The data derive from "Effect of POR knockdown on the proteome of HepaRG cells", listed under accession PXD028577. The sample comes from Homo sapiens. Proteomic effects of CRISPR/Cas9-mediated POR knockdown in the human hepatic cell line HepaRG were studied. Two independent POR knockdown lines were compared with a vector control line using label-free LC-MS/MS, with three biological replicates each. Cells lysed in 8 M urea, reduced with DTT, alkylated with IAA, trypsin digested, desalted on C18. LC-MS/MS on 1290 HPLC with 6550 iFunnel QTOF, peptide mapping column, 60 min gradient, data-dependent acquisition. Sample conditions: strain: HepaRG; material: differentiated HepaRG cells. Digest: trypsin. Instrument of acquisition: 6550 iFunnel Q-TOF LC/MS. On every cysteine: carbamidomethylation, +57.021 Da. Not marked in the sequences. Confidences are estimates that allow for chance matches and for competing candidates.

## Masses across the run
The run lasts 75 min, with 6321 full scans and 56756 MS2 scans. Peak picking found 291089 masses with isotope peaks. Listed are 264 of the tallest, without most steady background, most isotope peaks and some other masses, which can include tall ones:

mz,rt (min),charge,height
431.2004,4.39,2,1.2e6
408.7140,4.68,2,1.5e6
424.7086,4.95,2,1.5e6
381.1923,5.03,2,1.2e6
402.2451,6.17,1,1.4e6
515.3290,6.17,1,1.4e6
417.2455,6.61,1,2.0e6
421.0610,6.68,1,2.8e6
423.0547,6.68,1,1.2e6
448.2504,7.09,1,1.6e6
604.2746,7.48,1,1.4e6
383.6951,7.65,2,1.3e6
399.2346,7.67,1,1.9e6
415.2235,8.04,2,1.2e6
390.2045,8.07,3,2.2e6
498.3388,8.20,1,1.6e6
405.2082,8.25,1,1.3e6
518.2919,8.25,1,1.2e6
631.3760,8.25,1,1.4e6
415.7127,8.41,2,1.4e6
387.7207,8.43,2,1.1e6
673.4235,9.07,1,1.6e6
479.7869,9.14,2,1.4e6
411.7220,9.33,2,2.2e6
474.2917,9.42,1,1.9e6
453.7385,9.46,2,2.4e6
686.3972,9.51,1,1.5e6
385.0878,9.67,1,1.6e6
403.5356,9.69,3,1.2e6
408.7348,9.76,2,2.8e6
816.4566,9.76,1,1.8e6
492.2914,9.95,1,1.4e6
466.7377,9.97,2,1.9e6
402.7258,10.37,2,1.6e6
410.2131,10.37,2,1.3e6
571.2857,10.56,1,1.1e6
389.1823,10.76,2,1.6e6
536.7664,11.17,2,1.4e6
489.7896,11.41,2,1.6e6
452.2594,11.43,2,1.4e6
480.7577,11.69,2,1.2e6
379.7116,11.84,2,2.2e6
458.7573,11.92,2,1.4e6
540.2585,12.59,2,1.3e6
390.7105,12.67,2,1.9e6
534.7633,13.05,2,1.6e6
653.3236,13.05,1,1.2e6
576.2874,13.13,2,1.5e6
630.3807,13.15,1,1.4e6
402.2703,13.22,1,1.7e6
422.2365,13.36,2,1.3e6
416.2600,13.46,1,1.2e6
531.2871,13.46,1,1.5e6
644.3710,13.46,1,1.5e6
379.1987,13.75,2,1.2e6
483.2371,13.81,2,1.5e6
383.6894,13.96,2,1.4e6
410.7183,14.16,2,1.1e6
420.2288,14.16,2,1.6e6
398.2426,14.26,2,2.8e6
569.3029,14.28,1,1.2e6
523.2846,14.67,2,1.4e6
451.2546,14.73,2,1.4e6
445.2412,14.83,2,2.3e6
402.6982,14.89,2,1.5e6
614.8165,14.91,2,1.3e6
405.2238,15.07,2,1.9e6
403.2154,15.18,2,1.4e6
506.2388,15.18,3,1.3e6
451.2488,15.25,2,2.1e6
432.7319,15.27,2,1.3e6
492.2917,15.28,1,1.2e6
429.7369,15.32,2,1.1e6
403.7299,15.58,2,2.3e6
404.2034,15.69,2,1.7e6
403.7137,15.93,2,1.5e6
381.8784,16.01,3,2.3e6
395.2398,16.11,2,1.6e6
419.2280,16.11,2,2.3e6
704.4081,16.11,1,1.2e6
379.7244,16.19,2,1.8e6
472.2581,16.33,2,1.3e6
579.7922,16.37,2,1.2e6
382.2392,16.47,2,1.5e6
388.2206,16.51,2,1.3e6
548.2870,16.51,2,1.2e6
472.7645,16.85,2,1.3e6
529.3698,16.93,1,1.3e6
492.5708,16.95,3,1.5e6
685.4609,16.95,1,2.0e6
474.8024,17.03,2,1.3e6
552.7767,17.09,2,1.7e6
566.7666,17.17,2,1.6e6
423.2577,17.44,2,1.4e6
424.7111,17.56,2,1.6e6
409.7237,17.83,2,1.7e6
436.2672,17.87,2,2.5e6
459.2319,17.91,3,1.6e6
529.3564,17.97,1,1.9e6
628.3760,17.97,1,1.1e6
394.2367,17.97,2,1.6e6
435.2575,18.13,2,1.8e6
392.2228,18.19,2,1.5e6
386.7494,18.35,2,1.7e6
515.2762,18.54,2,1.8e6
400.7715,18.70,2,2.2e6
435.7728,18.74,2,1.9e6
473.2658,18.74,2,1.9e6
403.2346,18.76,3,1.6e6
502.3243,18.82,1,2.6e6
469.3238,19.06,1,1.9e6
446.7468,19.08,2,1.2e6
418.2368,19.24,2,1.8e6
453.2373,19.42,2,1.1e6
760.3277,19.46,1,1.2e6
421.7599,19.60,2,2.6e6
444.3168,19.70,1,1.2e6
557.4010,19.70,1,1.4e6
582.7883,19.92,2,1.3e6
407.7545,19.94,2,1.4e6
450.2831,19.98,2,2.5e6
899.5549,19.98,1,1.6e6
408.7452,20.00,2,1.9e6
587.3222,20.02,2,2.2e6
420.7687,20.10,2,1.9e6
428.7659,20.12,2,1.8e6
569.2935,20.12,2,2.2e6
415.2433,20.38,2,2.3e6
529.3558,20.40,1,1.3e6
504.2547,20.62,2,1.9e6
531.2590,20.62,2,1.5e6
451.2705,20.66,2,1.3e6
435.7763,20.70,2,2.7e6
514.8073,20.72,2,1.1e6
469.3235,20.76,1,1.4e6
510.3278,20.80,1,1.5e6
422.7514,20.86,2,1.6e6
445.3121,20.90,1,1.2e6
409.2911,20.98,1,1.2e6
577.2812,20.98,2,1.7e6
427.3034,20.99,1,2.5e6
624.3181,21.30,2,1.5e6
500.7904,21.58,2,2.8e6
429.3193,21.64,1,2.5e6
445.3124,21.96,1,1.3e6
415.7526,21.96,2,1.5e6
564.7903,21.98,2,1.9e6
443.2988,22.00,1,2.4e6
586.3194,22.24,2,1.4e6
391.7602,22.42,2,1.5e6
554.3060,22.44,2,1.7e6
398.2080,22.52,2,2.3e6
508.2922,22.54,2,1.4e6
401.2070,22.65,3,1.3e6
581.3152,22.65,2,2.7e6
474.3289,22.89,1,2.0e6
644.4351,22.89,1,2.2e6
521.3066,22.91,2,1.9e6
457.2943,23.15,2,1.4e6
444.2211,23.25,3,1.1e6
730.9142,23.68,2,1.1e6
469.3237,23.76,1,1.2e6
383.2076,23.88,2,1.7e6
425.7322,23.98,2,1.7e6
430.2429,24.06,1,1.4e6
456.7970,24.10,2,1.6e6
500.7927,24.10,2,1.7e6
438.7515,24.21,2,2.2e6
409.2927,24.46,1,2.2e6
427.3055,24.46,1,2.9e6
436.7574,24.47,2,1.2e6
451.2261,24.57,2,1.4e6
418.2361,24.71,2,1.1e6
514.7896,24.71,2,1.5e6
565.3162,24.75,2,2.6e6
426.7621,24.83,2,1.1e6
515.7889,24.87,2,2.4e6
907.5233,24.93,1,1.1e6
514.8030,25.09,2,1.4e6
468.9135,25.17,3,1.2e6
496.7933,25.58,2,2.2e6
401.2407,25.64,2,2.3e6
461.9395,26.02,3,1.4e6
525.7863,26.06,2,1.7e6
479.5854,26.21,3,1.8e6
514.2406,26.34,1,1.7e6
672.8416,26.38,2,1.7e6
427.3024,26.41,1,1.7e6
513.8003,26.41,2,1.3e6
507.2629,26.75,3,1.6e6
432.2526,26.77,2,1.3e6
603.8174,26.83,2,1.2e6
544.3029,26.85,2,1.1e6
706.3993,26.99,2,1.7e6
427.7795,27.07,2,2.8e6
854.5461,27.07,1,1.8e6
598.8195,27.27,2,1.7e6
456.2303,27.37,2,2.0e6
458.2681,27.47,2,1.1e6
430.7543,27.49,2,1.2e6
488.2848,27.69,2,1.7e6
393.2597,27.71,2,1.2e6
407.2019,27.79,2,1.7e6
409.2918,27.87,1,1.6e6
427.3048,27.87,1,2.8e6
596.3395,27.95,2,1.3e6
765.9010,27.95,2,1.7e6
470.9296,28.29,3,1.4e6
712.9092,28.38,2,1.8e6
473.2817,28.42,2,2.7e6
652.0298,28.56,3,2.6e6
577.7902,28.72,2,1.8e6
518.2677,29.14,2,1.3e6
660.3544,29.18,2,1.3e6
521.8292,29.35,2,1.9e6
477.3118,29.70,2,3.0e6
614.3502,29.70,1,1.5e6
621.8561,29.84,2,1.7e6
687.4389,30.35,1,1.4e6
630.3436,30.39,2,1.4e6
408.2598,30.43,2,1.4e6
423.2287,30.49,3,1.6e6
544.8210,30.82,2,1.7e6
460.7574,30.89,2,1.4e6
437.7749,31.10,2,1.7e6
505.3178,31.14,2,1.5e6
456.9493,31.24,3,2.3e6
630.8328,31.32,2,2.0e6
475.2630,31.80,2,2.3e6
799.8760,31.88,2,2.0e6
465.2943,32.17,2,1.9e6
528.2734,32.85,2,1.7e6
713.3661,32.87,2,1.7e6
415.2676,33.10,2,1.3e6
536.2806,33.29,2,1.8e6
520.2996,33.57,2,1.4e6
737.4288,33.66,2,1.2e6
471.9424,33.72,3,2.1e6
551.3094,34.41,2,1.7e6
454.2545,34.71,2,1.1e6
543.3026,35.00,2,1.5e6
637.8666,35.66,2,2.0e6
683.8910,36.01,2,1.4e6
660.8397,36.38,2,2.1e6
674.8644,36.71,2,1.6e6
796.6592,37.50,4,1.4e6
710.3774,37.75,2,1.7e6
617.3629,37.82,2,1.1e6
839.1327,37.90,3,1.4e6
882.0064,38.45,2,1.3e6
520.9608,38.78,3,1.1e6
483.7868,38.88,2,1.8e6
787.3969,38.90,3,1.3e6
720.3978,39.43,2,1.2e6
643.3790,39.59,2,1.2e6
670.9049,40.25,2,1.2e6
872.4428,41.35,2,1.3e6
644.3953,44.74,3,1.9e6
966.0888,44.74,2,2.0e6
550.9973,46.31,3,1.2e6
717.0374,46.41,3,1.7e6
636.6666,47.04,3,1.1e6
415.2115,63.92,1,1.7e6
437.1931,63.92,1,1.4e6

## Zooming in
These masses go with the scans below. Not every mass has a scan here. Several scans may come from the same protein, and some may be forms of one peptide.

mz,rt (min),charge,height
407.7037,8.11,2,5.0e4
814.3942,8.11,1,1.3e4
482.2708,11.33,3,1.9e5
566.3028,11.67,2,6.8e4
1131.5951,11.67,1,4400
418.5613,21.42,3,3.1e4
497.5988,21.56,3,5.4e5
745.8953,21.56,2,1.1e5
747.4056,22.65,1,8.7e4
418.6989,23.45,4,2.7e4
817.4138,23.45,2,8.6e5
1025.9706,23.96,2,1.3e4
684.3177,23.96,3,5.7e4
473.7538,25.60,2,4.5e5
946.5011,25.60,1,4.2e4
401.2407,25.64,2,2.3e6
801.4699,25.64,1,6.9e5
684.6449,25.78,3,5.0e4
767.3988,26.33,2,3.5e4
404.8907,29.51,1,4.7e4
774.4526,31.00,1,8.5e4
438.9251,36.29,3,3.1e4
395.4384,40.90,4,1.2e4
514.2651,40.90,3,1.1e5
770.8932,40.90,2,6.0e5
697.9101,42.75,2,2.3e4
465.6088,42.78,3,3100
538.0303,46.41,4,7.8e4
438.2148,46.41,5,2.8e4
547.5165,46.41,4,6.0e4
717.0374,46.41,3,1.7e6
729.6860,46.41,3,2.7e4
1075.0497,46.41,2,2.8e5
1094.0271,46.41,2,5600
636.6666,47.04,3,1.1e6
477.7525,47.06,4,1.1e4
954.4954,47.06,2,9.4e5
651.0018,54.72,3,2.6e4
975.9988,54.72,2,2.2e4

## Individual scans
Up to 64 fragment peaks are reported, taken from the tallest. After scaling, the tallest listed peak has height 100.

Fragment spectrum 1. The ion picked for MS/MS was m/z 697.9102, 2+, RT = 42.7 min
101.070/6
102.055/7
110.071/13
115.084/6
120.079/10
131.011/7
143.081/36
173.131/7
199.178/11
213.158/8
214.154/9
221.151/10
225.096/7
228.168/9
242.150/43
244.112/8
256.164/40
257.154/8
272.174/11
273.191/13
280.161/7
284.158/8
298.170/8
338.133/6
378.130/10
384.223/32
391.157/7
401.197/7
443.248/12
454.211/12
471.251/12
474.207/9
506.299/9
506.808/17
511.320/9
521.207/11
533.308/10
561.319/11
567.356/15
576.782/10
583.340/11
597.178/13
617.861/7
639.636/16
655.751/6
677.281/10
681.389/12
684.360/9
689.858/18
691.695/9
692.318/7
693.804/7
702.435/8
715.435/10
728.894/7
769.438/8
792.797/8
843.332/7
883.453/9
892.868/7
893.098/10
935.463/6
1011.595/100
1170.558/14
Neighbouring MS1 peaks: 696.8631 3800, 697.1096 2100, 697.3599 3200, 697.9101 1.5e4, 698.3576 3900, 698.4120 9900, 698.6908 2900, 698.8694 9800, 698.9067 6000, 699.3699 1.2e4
Peak assignments:
ion	m/z
Q immonium	101.070
F immonium	120.079
b1+	143.081
a2+	228.168
b2+	256.164
y2+	272.174
b3+	384.223
y9++	506.299
y10-H2O++	561.319
y5+	567.356
y11-H2O++	617.861
b6+	681.389
y9+	1011.595
Proposed sequence: [Carbamyl]-VLQPTVFPVVPR (highly likely, 85%)
Source protein: Long-chain-fatty-acid--CoA ligase 1 (ACSL1, P33121)

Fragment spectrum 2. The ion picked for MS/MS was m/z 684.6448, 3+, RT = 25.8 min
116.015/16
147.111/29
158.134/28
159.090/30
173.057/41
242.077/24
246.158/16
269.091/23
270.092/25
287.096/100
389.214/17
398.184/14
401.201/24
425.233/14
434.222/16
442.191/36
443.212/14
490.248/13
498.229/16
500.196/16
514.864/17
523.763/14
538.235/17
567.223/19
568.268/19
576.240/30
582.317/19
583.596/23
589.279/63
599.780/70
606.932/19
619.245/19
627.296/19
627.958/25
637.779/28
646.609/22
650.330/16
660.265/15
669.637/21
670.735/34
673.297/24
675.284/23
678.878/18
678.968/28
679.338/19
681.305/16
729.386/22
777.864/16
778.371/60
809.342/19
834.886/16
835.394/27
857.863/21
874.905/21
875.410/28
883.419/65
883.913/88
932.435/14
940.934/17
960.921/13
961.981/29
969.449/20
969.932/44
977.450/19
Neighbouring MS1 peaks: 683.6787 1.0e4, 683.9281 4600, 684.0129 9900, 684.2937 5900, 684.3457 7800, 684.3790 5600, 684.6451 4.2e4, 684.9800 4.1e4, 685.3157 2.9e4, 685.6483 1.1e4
Peak assignments:
ion	m/z
y1+	147.111
W immonium	159.090
b2+	173.057
b3-H2O+	269.091
b3+	287.096
y3+	389.214
int(PNGEGL)	568.268
int(WPEY)	576.240
y15+++	589.279
y9++	599.780
y16+++	627.296
b12++	637.779
parent-NH3+++	678.968
y13++	777.864
y6+	778.371
y14++	834.886
y14++ iso1	835.394
y15-NH3++	874.905
y15-NH3++ iso1	875.410
y15++	883.419
y15++ iso1	883.913
Proposed sequence: N[Deamidated]GNPNGEGLPHWPEYNQK (more likely than not, 80%) / NGN[Deamidated]PNGEGLPHWPEYNQK (less likely, 5%)
The peaks do not settle the modification site.
Source protein: Liver carboxylesterase 1 (CES1, P23141)

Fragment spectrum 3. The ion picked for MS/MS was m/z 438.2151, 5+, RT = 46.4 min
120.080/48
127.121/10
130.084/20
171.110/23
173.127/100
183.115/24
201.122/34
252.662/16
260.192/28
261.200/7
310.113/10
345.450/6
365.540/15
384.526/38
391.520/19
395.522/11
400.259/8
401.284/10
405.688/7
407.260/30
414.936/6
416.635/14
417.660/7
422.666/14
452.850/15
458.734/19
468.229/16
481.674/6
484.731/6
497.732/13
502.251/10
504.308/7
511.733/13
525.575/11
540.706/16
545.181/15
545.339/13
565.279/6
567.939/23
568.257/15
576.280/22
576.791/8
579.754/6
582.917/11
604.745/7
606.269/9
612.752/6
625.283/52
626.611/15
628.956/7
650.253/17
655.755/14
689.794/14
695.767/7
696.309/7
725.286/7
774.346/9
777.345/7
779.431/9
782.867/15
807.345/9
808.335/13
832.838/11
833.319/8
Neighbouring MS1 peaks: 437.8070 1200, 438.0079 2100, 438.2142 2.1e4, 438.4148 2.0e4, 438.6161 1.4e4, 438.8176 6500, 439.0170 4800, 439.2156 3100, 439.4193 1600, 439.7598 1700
Peak assignments:
ion	m/z
F immonium	120.080
y1-NH3+	130.084
int(IG)	171.110
a2+	173.127
b2-H2O+	183.115
b2+	201.122
y4++	252.662
y2+	260.192
int(GDH)	310.113
y3+	407.260
b9++	481.674
y4+	504.308
y15+++	567.939
y16+++	606.269
y17+++	625.283
y14-NH3++	774.346
y7+	779.431
y14++	782.867
b8+	833.319
Proposed sequence: TVIGDHGDELFSVFGAPFLK + a calcium ion in place of two protons (+37.947 Da) (site open) (highly likely, 90%)
Source protein: Liver carboxylesterase 1 (CES1, P23141)

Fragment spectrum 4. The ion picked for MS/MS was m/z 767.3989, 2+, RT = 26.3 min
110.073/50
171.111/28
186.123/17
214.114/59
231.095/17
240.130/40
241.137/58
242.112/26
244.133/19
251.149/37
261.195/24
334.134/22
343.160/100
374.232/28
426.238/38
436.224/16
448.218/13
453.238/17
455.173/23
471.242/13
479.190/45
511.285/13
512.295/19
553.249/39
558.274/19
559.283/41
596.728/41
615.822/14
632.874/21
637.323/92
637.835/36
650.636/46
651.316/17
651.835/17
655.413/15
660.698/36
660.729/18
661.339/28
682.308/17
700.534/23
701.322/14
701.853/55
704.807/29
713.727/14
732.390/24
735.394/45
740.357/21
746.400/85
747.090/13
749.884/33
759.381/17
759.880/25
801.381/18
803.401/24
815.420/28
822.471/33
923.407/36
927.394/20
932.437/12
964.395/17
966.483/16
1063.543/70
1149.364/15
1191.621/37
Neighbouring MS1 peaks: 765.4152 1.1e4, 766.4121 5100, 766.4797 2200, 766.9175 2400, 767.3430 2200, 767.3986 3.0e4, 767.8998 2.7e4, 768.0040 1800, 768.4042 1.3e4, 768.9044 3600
Peak assignments:
ion	m/z
H immonium	110.073
a2+	186.123
b2+	214.114
b3+	343.160
y3+	374.232
b4-H2O+	453.238
y4+	511.285
b11++	637.323
y11-H2O++	651.835
b12++	701.853
y8+	966.483
y9+	1063.543
y10+	1191.621
Proposed sequence: [Carbamyl]-AVEKPPQTEHIEL (more likely than not, 80%)
Source protein: Liver carboxylesterase 1 (CES1, P23141), if the peptide is right

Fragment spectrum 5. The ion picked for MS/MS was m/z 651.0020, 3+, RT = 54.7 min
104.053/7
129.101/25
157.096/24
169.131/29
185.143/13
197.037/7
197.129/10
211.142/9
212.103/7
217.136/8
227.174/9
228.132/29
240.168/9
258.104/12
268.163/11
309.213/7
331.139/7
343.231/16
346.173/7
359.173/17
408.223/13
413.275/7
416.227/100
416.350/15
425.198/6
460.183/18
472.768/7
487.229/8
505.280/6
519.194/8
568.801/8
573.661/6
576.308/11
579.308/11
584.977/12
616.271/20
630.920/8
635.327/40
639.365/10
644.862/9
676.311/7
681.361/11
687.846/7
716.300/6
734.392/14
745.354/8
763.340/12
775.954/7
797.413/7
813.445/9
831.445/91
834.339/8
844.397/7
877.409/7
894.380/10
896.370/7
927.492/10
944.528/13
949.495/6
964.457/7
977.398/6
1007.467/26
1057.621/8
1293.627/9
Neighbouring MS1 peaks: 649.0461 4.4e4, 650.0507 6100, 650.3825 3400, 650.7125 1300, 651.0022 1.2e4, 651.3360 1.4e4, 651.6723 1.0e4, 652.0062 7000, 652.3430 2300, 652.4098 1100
Peak assignments:
ion	m/z
M immonium	104.053
a1+	129.101
b1+	157.096
int(PV-CO)	169.131
int(PV)	197.129
int(LP)	211.142
int(IL)	227.174
b2+	228.132
b3+	359.173
y8++	416.227
int(AMQE)	460.183
y9++	472.768
b4+	487.229
int(FMIL)	505.280
b5+	616.271
y6+	635.327
y7+	734.392
b6+	763.340
y8+	831.445
b7+	894.380
y9-NH3+	927.492
y9+	944.528
b8+	1007.467
y10+	1057.621
Proposed sequence: [Carbamyl]-LAMQEFMILPVGAANFR (highly likely, 90%)
Source protein: Alpha-enolase (ENO1, P06733)

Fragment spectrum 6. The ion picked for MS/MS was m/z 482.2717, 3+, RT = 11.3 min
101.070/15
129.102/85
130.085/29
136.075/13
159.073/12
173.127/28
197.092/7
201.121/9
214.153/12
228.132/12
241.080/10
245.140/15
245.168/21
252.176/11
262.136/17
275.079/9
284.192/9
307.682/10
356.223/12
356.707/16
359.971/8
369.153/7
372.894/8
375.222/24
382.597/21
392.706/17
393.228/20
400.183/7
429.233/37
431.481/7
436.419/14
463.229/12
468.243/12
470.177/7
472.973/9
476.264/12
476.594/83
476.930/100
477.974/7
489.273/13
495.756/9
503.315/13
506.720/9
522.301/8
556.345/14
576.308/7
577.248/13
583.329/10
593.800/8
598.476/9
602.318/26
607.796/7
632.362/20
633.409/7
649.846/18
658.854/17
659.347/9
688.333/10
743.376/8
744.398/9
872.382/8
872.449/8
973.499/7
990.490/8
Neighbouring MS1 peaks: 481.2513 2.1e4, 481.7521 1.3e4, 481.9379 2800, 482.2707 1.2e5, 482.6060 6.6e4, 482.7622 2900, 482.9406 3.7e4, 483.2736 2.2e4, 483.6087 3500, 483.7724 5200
Peak assignments:
ion	m/z
Q immonium	101.070
y1-H2O+	129.102
y1-NH3+	130.085
y2+	262.136
y5-H2O++	307.682
b3+	356.223
y3+	375.222
b8-NH3++	463.229
parent-H2O+++	476.264
parent-NH3+++	476.594
parent-NH3+++ iso1	476.930
y8++	495.756
y4+	503.315
b5+	556.345
b10-H2O++	583.329
y10-NH3++	593.800
y10++	602.318
y5+	632.362
b11++	649.846
y11++	658.854
y7-NH3+	872.449
y8-NH3+	973.499
Proposed sequence: KLNVTEQEKIDK (almost certain, 99%)
Source protein: Alpha-enolase (ENO1, P06733)

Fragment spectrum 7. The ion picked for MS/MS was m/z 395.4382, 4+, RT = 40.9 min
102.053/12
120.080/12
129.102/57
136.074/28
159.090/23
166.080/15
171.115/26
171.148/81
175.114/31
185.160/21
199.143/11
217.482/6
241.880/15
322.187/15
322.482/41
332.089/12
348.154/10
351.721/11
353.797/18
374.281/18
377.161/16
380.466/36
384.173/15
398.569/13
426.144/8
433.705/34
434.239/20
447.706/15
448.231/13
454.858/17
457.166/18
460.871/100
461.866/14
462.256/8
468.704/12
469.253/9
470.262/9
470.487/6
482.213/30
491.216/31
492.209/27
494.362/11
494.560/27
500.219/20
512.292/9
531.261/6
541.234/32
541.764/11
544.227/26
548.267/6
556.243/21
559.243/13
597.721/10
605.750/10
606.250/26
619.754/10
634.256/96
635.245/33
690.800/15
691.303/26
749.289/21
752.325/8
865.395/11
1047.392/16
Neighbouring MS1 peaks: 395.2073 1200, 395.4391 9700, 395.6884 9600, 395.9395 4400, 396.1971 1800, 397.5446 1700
Peak assignments:
ion	m/z
F immonium	120.080
a2+	171.148
b2+	199.143
y2+	322.187
y3+	469.253
y10++	605.750
y11++	634.256
b6-H2O+	635.245
y12++	690.800
b7+	752.325
Proposed sequence: VVIGMDVAASEFFR + a calcium ion in place of two protons (+37.947 Da) (site open) (about even, 40%)
Source protein: Alpha-enolase (ENO1, P06733), if the peptide is right

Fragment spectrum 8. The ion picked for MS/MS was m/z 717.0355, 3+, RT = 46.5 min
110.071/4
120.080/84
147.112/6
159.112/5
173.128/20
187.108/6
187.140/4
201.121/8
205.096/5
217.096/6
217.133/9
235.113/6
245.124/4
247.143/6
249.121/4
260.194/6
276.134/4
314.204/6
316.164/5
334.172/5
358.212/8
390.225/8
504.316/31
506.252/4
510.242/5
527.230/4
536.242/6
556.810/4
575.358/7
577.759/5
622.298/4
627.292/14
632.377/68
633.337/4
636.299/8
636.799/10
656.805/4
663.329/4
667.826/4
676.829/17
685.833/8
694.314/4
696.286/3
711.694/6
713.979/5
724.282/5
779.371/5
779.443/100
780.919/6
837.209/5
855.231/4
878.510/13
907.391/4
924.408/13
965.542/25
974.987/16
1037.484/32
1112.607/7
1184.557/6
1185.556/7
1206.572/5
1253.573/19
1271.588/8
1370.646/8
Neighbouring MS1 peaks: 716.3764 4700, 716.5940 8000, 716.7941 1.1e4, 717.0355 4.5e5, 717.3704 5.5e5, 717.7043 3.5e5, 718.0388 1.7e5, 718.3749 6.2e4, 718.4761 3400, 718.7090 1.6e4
Against scan 3, this peptide measures about 37.95 Da lighter. Shared peaks include scan 3's b2+, y2+, y4+ and y7+.
Peak assignments:
ion	m/z
H immonium	110.071
F immonium	120.080
y1+	147.112
int(SV-CO)	159.112
a2+	173.128
int(SV)	187.108
b2+	201.121
int(FG)	205.096
int(VF)	247.143
y2+	260.194
int(FGA)	276.134
b3+	314.204
int(APF)	316.164
int(FSV)	334.172
int(PFL)	358.212
y7++	390.225
y4+	504.316
b10-H2O++	510.242
y10++	556.810
y5+	575.358
b12-H2O++	627.292
y6+	632.377
b12++	636.299
b12++ iso1	636.799
b13-H2O++	676.829
b13++	685.833
y7+	779.443
y8+	878.510
b9+	924.408
y9+	965.542
y18++	974.987
b10+	1037.484
y10+	1112.607
b11+	1184.557
b11+ iso1	1185.556
b12-H2O+	1253.573
b12+	1271.588
b13+	1370.646
Proposed sequence: TVIGDHGDELFSVFGAPFLK (almost certain, 99%)
Source protein: Liver carboxylesterase 1 (CES1, P23141)

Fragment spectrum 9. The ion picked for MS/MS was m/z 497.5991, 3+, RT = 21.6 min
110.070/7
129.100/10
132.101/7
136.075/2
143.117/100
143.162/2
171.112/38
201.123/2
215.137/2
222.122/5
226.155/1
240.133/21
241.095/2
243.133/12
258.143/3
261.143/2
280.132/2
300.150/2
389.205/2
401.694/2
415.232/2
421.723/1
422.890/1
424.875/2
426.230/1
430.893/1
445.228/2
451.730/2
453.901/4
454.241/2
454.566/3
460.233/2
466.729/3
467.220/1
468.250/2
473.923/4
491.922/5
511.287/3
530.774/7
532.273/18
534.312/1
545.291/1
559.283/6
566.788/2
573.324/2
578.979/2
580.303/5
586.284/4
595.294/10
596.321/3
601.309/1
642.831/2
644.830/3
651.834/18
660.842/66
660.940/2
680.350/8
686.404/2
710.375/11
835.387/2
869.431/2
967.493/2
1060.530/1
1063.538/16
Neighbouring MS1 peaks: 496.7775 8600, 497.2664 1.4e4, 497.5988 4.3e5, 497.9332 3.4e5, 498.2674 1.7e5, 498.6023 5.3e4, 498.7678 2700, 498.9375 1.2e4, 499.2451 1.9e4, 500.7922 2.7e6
Peak assignments:
ion	m/z
H immonium	110.070
y1+	132.101
a2+	143.117
b2+	171.112
int(KP)	226.155
int(EK-H2O)	240.133
y2-H2O+	243.133
int(EK)	258.143
y2+	261.143
b8++	426.230
y12+++	473.923
parent-NH3+++	491.922
y4+	511.287
y9++	532.273
b10++	559.283
y10++	596.321
y11-H2O++	651.834
y11++	660.842
b12++	680.350
y12++	710.375
y7+	869.431
y9+	1063.538
Proposed sequence: AVEKPPQTEHIEL (almost certain, 99%)
Source protein: Liver carboxylesterase 1 (CES1, P23141)

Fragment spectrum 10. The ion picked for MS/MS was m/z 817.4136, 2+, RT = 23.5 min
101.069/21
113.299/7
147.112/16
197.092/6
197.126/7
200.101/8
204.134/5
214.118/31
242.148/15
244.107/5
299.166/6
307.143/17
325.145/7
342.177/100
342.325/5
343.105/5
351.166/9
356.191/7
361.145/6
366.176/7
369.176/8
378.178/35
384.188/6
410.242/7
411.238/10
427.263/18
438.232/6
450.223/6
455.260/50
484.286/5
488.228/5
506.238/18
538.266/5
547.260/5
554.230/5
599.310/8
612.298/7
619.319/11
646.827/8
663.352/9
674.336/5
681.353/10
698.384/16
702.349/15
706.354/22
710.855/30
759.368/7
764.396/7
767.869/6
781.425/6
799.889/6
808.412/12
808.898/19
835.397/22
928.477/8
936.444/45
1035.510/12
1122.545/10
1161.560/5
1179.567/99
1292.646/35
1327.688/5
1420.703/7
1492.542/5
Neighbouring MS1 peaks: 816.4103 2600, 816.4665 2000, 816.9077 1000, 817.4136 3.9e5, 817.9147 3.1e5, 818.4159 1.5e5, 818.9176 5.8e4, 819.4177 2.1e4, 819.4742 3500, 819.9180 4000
Peak assignments:
ion	m/z
Q immonium	101.069
y1+	147.112
b2-NH3+	197.092
int(QA)	200.101
b2+	214.118
int(QI)	242.148
y2+	307.143
b3-NH3+	325.145
b3+	342.177
int(NQI)	356.191
y3+	378.178
a4+	427.263
b4-NH3+	438.232
b4+	455.260
y4-H2O+	488.228
y4+	506.238
b6+	599.310
y5+	619.319
y12++	646.827
b7-NH3+	681.353
b7+	698.384
y13-NH3++	702.349
y6+	706.354
y13++	710.855
y14-NH3++	759.368
y14++	767.869
b8-H2O+	781.425
parent-H2O++	808.412
parent-NH3++	808.898
y7+	835.397
b9+	928.477
y8+	936.444
y9+	1035.510
y10+	1122.545
y11-H2O+	1161.560
y11+	1179.567
y12+	1292.646
b13+	1327.688
y13+	1420.703
Proposed sequence: VNQIGSVTESLQACK (highly likely, 85%) / VNQIGSVTESIQACK (less likely, 10%)
The I/L forms fit the peaks equally well.
Source protein: Alpha-enolase (ENO1, P06733) (or a close relative)

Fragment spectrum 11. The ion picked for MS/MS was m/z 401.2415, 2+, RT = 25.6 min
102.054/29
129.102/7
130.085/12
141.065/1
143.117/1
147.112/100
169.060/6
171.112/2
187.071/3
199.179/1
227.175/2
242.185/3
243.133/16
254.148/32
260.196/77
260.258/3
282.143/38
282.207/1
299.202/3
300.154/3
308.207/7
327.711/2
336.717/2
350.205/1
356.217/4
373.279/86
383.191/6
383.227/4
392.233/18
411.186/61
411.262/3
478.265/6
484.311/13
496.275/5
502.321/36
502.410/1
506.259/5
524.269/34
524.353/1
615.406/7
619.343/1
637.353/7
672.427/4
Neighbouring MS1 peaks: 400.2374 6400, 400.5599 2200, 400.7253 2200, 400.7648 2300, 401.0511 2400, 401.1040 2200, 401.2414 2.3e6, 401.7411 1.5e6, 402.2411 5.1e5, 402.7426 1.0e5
Peak assignments:
ion	m/z
a1+	102.054
y1-H2O+	129.102
y1-NH3+	130.085
int(GL-CO)	143.117
y1+	147.112
b2-H2O+	169.060
int(GL)	171.112
b2+	187.071
int(LL-CO)	199.179
int(LL)	227.175
y2-H2O+	242.185
int(LE)	243.133
y2+	260.196
b3-H2O+	282.143
y5-H2O++	299.202
b3+	300.154
y5++	308.207
y6-H2O++	327.711
y6++	336.717
int(LEL)	356.217
y3+	373.279
parent-H2O++	392.233
b4-H2O+	411.186
y4-H2O+	484.311
y4+	502.321
b5-H2O+	524.269
y5+	615.406
b6-H2O+	637.353
y6+	672.427
Proposed sequence: EGLELLK (highly likely, 90%)
Source protein: Alpha-enolase (ENO1, P06733) (or a close relative)

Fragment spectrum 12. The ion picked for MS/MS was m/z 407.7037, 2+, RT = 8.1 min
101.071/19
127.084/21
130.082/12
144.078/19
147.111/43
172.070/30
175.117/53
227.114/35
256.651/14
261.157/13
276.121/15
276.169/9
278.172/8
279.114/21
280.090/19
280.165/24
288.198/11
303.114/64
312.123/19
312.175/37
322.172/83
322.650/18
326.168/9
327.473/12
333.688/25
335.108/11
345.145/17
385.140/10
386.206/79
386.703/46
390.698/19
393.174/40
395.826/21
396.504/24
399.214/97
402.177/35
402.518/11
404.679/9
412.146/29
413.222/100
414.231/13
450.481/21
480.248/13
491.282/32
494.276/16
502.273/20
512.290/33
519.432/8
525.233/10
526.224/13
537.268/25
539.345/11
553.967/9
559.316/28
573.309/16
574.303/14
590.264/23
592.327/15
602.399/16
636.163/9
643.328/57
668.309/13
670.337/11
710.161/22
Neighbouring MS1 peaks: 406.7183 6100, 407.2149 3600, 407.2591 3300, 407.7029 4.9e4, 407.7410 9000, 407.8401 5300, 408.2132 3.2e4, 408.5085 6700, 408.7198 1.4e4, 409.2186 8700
Peak assignments:
ion	m/z
a2+	144.078
b2+	172.070
y1+	175.117
y4++	256.651
b3+	303.114
y2+	312.175
y5++	322.172
b4+	402.177
y3+	413.222
y4-H2O+	494.276
y4+	512.290
y5+	643.328
Proposed sequence: [Carbamyl]-GAMVTHR (highly likely, 90%)
Source protein: Long-chain-fatty-acid--CoA ligase 1 (ACSL1, P33121)

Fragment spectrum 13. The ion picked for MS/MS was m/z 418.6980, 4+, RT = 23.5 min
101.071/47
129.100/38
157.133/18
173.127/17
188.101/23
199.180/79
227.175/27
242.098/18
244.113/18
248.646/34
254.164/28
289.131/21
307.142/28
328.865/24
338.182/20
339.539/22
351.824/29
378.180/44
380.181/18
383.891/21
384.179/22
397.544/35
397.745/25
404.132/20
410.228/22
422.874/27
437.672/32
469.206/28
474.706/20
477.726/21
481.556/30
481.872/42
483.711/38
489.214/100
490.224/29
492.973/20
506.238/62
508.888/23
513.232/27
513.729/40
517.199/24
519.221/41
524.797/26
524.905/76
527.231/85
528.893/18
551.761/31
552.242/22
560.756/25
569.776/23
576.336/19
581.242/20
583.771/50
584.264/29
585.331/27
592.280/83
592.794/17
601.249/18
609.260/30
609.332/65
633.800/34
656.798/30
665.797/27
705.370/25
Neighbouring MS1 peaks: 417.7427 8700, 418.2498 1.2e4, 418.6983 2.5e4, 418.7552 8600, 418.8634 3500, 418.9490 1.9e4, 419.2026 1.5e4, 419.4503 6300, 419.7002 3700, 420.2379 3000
Peak assignments:
ion	m/z
Q immonium	101.071
y1-H2O+	129.100
y2-H2O+	289.131
y2+	307.142
y3+	378.180
y4-NH3+	489.214
y4+	506.238
y11++	609.260
y12-H2O++	656.798
y12++	665.797
Proposed sequence: VNQIGSVTESLQACK plus a calcium ion in place of two protons (+37.947 Da), site not determined (less likely, 30%) / VNQIGSVTESIQACK plus a calcium ion in place of two protons (+37.947 Da), site not determined (less likely, 10%)
The I/L forms fit the peaks equally well.
Source protein: Alpha-enolase (ENO1, P06733) (or a close relative), if the peptide is right

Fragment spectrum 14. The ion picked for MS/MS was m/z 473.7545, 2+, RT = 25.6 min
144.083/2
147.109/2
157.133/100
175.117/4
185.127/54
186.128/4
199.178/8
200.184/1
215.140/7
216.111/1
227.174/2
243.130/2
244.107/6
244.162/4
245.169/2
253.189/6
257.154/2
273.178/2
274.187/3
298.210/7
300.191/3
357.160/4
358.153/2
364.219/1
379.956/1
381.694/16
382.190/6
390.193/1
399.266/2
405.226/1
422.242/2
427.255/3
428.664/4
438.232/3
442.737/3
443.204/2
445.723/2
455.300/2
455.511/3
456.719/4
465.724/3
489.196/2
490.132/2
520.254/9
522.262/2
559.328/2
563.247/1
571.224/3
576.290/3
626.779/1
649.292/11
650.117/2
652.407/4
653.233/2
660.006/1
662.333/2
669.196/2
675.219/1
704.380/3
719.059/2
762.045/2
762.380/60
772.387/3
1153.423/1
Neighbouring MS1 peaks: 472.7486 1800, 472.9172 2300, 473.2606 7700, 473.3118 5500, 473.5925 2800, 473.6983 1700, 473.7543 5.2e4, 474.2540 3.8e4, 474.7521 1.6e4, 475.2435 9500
Peak assignments:
ion	m/z
a2+	157.133
y1+	175.117
b2+	185.127
int(IL-CO)	199.178
int(IL)	227.174
y2+	274.187
b3+	298.210
y6++	381.694
y3+	405.226
b4+	427.255
y7++	438.232
int(LEDM)	489.196
y4+	520.254
y5+	649.292
y6+	762.380
b7+	772.387
Proposed sequence: AILEDMVR (almost certain, 99%)
Source protein: Long-chain-fatty-acid--CoA ligase 1 (ACSL1, P33121) (or a close relative)

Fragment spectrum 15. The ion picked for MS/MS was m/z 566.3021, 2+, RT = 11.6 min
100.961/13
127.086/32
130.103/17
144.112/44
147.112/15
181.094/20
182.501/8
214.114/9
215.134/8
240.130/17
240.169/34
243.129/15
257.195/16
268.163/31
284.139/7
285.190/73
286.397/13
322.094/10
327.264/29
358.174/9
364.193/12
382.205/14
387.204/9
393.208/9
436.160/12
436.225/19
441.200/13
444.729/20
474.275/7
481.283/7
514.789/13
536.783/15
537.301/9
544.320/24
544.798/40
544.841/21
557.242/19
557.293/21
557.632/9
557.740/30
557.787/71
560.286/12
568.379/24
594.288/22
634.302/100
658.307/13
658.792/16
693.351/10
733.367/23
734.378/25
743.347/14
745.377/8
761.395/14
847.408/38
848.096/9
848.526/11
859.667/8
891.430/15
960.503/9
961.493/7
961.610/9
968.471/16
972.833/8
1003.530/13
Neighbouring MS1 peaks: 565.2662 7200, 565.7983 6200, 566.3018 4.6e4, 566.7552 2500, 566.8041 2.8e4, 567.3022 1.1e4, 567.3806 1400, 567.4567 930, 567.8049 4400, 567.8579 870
Peak assignments:
ion	m/z
a1+	144.112
y1+	147.112
a2+	257.195
b2-NH3+	268.163
b2+	285.190
b3-NH3+	382.205
parent-H2O++	557.293
parent-NH3++	557.787
y5+	634.302
y6+	733.367
y7+	847.408
Proposed sequence: K[Carbamyl]LNVTEQEK (highly likely, 85%)
Source protein: Alpha-enolase (ENO1, P06733)

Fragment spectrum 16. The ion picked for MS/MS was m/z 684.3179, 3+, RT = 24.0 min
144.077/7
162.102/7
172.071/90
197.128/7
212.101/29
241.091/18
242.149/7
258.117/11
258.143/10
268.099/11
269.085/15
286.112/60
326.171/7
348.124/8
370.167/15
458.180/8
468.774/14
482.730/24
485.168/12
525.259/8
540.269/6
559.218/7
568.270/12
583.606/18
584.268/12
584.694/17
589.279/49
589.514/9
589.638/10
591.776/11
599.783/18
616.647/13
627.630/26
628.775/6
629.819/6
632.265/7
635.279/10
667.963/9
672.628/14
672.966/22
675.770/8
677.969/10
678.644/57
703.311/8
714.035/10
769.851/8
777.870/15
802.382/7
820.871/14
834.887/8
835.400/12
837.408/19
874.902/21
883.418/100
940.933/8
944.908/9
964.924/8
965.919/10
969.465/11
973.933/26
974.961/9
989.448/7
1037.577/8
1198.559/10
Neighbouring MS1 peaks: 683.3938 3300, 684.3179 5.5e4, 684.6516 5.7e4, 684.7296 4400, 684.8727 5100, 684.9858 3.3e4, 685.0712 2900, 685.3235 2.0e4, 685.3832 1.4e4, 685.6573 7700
Peak assignments:
ion	m/z
a2+	144.077
b2+	172.071
int(NP)	212.101
a3+	258.117
y2-NH3+	258.143
b3-H2O+	268.099
b3-NH3+	269.085
b3+	286.112
y7++	482.730
int(PNGEGL)	568.270
y15+++	589.279
y9++	599.783
b12-NH3++	628.775
int(PEYNQ)	632.265
parent-NH3+++	678.644
y13++	777.870
y14++	834.887
y15-NH3++	874.902
y15++	883.418
y9+	1198.559
Proposed sequence: NGNPNGEGLPHWPEYNQK (highly likely, 90%)
Source protein: Liver carboxylesterase 1 (CES1, P23141)

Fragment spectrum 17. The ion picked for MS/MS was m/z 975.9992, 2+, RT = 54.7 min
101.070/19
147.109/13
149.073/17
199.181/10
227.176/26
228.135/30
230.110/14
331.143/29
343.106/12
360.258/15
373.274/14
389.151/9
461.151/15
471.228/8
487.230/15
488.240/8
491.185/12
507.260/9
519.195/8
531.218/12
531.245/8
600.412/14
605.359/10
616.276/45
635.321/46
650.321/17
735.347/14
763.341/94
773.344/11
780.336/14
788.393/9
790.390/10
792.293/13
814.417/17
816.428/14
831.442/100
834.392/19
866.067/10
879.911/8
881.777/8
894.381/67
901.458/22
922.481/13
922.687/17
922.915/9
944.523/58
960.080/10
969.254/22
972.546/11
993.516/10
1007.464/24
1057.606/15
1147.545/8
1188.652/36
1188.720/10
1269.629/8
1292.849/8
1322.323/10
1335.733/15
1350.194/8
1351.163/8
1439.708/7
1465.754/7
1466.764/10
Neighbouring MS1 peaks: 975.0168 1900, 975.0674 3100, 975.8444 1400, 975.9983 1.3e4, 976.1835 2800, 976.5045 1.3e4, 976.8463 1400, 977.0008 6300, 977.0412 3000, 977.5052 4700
Same neutral mass as scan 5, at another charge and at about the same time. Recurring here: scan 5's b5+, b6+, b7+, b8+, y6+, y8+, y9+ and y10+.
Peak assignments:
ion	m/z
Q immonium	101.070
int(IL-CO)	199.181
int(IL)	227.176
b2+	228.135
int(AMQ)	331.143
b4+	487.230
y4+	507.260
b5+	616.276
y6+	635.321
a6+	735.347
b6+	763.341
y14-NH3++	788.393
y8-NH3+	814.417
y8+	831.442
b7+	894.381
y9+	944.523
b8+	1007.464
y10+	1057.606
y11+	1188.652
y12+	1335.733
Proposed sequence: [Carbamyl]-LAMQEFMILPVGAANFR (highly likely, 90%)
Source protein: Alpha-enolase (ENO1, P06733)

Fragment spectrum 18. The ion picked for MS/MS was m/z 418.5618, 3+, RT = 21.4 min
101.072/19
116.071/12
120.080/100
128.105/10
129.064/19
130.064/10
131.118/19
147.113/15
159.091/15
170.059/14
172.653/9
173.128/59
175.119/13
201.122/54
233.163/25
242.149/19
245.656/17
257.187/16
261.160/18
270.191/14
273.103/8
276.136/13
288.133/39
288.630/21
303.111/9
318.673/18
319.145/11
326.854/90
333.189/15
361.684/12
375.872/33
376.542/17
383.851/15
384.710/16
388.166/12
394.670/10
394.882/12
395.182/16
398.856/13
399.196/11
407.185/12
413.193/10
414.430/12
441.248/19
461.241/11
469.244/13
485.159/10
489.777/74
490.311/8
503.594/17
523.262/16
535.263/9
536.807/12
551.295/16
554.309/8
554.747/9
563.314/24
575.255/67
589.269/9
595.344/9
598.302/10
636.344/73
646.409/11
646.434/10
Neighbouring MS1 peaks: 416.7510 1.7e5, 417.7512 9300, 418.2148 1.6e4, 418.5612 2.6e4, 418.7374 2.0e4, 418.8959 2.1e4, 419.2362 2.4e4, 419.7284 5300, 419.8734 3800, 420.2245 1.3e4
Peak assignments:
ion	m/z
a2+	101.072
F immonium	120.080
b2+	129.064
y1+	175.119
b3+	276.136
y10+++	326.854
y8++	384.710
y12+++	394.882
y9++	441.248
y5+	461.241
b10++	469.244
y10++	489.777
y11-H2O++	554.309
y11++	563.314
y6+	598.302
Proposed sequence: AGFPLAVHSGAAR (almost certain, 99%)
Source protein: Peroxisomal trans-2-enoyl-CoA reductase (PECR, Q9BY49)

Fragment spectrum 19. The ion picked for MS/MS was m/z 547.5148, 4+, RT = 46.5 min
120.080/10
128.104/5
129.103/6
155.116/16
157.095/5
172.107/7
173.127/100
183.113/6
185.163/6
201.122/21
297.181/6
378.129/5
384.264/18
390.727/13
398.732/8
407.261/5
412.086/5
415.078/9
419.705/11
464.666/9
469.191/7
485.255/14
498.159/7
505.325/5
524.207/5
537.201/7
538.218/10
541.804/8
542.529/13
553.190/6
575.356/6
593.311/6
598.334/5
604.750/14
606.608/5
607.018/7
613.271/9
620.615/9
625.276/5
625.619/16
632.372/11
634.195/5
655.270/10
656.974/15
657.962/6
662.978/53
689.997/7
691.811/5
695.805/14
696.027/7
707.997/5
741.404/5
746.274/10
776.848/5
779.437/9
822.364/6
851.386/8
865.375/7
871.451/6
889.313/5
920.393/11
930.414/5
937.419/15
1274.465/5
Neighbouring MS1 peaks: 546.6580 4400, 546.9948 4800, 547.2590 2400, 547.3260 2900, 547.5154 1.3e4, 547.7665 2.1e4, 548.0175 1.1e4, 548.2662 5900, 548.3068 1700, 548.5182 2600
Peak assignments:
ion	m/z
F immonium	120.080
y1-H2O+	129.103
a2+	173.127
b2-H2O+	183.113
b2+	201.122
y3+	407.261
b10++	538.218
y5+	575.356
y17+++	625.276
y6+	632.372
b12++	655.270
y18+++	662.978
b13-H2O++	695.805
y7+	779.437
y15++	851.386
y17++	937.419
Proposed sequence: TVIGDHGDELFSVFGAPFLK plus a calcium ion in place of two protons (+37.947 Da), site not determined (about even, 40%)
Source protein: Liver carboxylesterase 1 (CES1, P23141), if the peptide is right

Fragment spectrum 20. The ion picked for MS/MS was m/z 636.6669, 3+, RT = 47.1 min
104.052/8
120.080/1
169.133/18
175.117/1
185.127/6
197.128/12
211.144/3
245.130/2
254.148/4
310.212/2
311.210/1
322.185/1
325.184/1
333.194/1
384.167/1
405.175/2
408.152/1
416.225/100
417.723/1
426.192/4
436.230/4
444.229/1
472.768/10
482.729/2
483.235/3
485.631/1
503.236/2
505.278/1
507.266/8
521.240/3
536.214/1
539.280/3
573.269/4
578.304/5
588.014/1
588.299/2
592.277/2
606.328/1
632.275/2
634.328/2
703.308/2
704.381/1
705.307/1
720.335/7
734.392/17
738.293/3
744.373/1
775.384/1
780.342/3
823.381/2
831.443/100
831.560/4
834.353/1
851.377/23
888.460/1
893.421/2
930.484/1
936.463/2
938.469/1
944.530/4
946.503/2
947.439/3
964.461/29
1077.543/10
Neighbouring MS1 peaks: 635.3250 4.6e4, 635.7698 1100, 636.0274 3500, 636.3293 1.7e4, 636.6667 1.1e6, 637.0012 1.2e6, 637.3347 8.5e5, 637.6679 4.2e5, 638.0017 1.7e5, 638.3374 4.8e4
Against scan 17, the neutral mass is about 43.00 Da lighter. The peaks in common include scan 17's y4+, y8+ and y9+. Shifted by that mass: scan 17's b2+ to 185.127, b4+ to 444.229, b5+ to 573.269, b6+ to 720.335, b7+ to 851.377.
Peak assignments:
ion	m/z
M immonium	104.052
F immonium	120.080
int(PV-CO)	169.133
y1+	175.117
b2+	185.127
int(PV)	197.128
int(LP)	211.144
int(MI)	245.130
int(PVG)	254.148
int(LPV)	310.212
y2+	322.185
int(PVGA)	325.184
int(QEF)	405.175
y8++	416.225
y3+	436.230
b4+	444.229
y9++	472.768
y4+	507.266
int(EFMI)	521.240
int(MQEF)	536.214
b5+	573.269
y5+	578.304
b6-NH3+	703.308
b6+	720.335
y7+	734.392
a7+	823.381
y8+	831.443
b7-NH3+	834.353
b7+	851.377
a8+	936.463
y9+	944.530
b8-NH3+	947.439
b8+	964.461
b9+	1077.543
Proposed sequence: LAMQEFMILPVGAANFR (almost certain, 99%)
Source protein: Alpha-enolase (ENO1, P06733)

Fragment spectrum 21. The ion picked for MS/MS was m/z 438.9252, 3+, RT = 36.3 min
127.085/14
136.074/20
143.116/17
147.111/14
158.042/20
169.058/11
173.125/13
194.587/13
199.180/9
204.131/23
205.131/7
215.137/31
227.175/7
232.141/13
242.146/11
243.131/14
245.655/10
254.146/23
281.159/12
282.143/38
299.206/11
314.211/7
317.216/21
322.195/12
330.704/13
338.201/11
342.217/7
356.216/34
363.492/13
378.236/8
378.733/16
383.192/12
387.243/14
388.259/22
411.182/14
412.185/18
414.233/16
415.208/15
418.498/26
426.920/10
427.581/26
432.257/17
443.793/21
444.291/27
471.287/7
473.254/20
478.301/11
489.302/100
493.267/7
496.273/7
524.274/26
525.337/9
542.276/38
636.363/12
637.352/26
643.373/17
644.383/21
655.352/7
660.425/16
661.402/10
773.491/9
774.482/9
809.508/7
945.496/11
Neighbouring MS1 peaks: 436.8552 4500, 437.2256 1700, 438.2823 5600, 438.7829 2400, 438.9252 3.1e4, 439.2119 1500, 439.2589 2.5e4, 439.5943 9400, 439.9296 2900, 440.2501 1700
Peak assignments:
ion	m/z
y1+	147.111
b2-H2O+	169.058
int(LL-CO)	199.180
y2+	204.131
int(LE-CO)	215.137
int(LL)	227.175
int(AIG)	242.146
int(LE)	243.131
b3-H2O+	282.143
y3-H2O+	299.206
y3+	317.216
y6-NH3++	322.195
y6++	330.704
int(LEL)	356.216
y7-H2O++	378.236
y7-NH3++	378.733
y7++	387.243
y4+	388.259
b4-H2O+	411.182
y8++	443.793
y5-H2O+	471.287
y5+	489.302
b5-H2O+	524.274
b5+	542.276
b6-H2O+	637.352
y6-NH3+	643.373
b6+	655.352
y7+	773.491
Proposed sequence: EGLELLK[Carbamyl]TAIGK (highly likely, 90%)
Source protein: Alpha-enolase (ENO1, P06733)

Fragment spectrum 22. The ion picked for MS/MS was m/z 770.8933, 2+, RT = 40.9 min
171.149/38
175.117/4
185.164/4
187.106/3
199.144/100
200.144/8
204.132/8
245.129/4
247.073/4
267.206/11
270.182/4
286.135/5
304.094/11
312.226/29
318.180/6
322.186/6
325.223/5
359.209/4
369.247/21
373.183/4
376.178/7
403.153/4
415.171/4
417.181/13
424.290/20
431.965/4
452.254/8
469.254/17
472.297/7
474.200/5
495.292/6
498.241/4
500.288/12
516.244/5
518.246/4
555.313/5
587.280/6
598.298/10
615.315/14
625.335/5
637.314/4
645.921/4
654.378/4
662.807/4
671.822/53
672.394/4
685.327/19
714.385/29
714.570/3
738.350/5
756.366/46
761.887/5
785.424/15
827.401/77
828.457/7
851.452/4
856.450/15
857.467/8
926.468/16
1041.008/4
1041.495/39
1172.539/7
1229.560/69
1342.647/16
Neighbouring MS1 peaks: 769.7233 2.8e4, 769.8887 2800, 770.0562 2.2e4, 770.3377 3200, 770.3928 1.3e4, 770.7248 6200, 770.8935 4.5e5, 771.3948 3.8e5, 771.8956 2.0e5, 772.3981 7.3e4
Peak assignments:
ion	m/z
a2+	171.149
y1+	175.117
b2+	199.144
int(MD)	247.073
int(VIG)	270.182
int(GMD)	304.094
b3+	312.226
y2+	322.186
b4+	369.247
int(IGMD)	417.181
y3+	469.254
a5+	472.297
b5+	500.288
y4+	598.298
b6+	615.315
y12++	671.822
y5+	685.327
b7+	714.385
y6-H2O+	738.350
y6+	756.366
parent-H2O++	761.887
b8+	785.424
y7+	827.401
a9+	828.457
b9+	856.450
y8+	926.468
y9+	1041.495
y10+	1172.539
y11+	1229.560
y12+	1342.647
Proposed sequence: VVIGMDVAASEFFR (almost certain, 99%)
Source protein: Alpha-enolase (ENO1, P06733)

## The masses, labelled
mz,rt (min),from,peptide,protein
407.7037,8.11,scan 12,[Carbamyl]-GAMVTHR,ACSL1
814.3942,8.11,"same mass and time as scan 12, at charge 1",[Carbamyl]-GAMVTHR,ACSL1
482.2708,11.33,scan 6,KLNVTEQEKIDK,ENO1
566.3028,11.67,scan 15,K[Carbamyl]LNVTEQEK,ENO1
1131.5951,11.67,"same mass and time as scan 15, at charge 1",K[Carbamyl]LNVTEQEK,ENO1
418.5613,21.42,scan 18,AGFPLAVHSGAAR,PECR
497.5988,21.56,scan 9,AVEKPPQTEHIEL,CES1
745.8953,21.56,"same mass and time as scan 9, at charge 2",AVEKPPQTEHIEL,CES1
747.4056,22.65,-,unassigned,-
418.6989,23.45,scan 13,VNQIGSVTESLQACK with a calcium ion in place of two protons (+37.947 Da); the site is not settled (only a guess),"ENO1 (or a close relative), if the peptide is right"
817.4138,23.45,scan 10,VNQIGSVTESLQACK,ENO1 (or a close relative)
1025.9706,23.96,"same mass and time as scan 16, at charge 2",NGNPNGEGLPHWPEYNQK,CES1
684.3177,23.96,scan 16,NGNPNGEGLPHWPEYNQK,CES1
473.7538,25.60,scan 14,AILEDMVR,ACSL1 (or a close relative)
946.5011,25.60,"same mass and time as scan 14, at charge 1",AILEDMVR,ACSL1 (or a close relative)
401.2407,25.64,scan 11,EGLELLK,ENO1 (or a close relative)
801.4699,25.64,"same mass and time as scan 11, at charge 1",EGLELLK,ENO1 (or a close relative)
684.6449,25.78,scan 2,N[Deamidated]GNPNGEGLPHWPEYNQK (site uncertain),CES1
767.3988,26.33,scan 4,[Carbamyl]-AVEKPPQTEHIEL (uncertain),"CES1, if the peptide is right"
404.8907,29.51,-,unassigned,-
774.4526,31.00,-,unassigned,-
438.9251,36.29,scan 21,EGLELLK[Carbamyl]TAIGK,ENO1
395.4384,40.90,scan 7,"VVIGMDVAASEFFR and a calcium ion in place of two protons (+37.947 Da), position not fixed by the fragments (only a guess)","ENO1, if the peptide is right"
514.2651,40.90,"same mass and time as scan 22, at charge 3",VVIGMDVAASEFFR,ENO1
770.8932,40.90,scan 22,VVIGMDVAASEFFR,ENO1
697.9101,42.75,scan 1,[Carbamyl]-VLQPTVFPVVPR,ACSL1
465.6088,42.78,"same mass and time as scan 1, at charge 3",[Carbamyl]-VLQPTVFPVVPR,ACSL1
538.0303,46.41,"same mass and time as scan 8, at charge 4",TVIGDHGDELFSVFGAPFLK,CES1
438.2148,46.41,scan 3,TVIGDHGDELFSVFGAPFLK with a calcium ion in place of two protons (+37.947 Da) (unlocalised),CES1
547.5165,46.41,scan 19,"TVIGDHGDELFSVFGAPFLK, carrying a calcium ion in place of two protons (+37.947 Da) at an undetermined site (only a guess)","CES1, if the peptide is right"
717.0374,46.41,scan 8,TVIGDHGDELFSVFGAPFLK,CES1
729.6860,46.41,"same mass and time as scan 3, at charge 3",TVIGDHGDELFSVFGAPFLK + a calcium ion in place of two protons (+37.947 Da) (site open),CES1
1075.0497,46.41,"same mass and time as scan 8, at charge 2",TVIGDHGDELFSVFGAPFLK,CES1
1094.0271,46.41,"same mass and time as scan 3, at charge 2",TVIGDHGDELFSVFGAPFLK with a calcium ion in place of two protons (+37.947 Da) (unlocalised),CES1
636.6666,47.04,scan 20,LAMQEFMILPVGAANFR,ENO1
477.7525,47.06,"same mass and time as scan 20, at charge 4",LAMQEFMILPVGAANFR,ENO1
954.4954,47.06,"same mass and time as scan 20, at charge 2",LAMQEFMILPVGAANFR,ENO1
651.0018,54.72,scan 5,[Carbamyl]-LAMQEFMILPVGAANFR,ENO1
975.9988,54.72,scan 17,[Carbamyl]-LAMQEFMILPVGAANFR,ENO1

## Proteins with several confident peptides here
- Scans 1, 12 and 14: 3 peptides of Long-chain-fatty-acid--CoA ligase 1 (ACSL1, P33121). These scans cover residues 285-291, 357-368 and 633-640 of its 698 residues. 1 of the peptides could also come from a close relative.
- Scans 2, 3, 8, 9 and 16: 3 peptides of Liver carboxylesterase 1 (CES1, P23141). These scans cover residues 463-482, 506-523 and 555-567 of its 567 residues. Scans 4 and 19 may belong here too.
- Scans 5, 6, 10, 11, 15, 17, 20, 21 and 22: 7 peptides of Alpha-enolase (ENO1, P06733). These scans cover residues 81-92, 163-179, 222-233, 240-253 and 344-358 of its 434 residues. 2 of the peptides could also come from a close relative. Scans 7 and 13 may belong here too.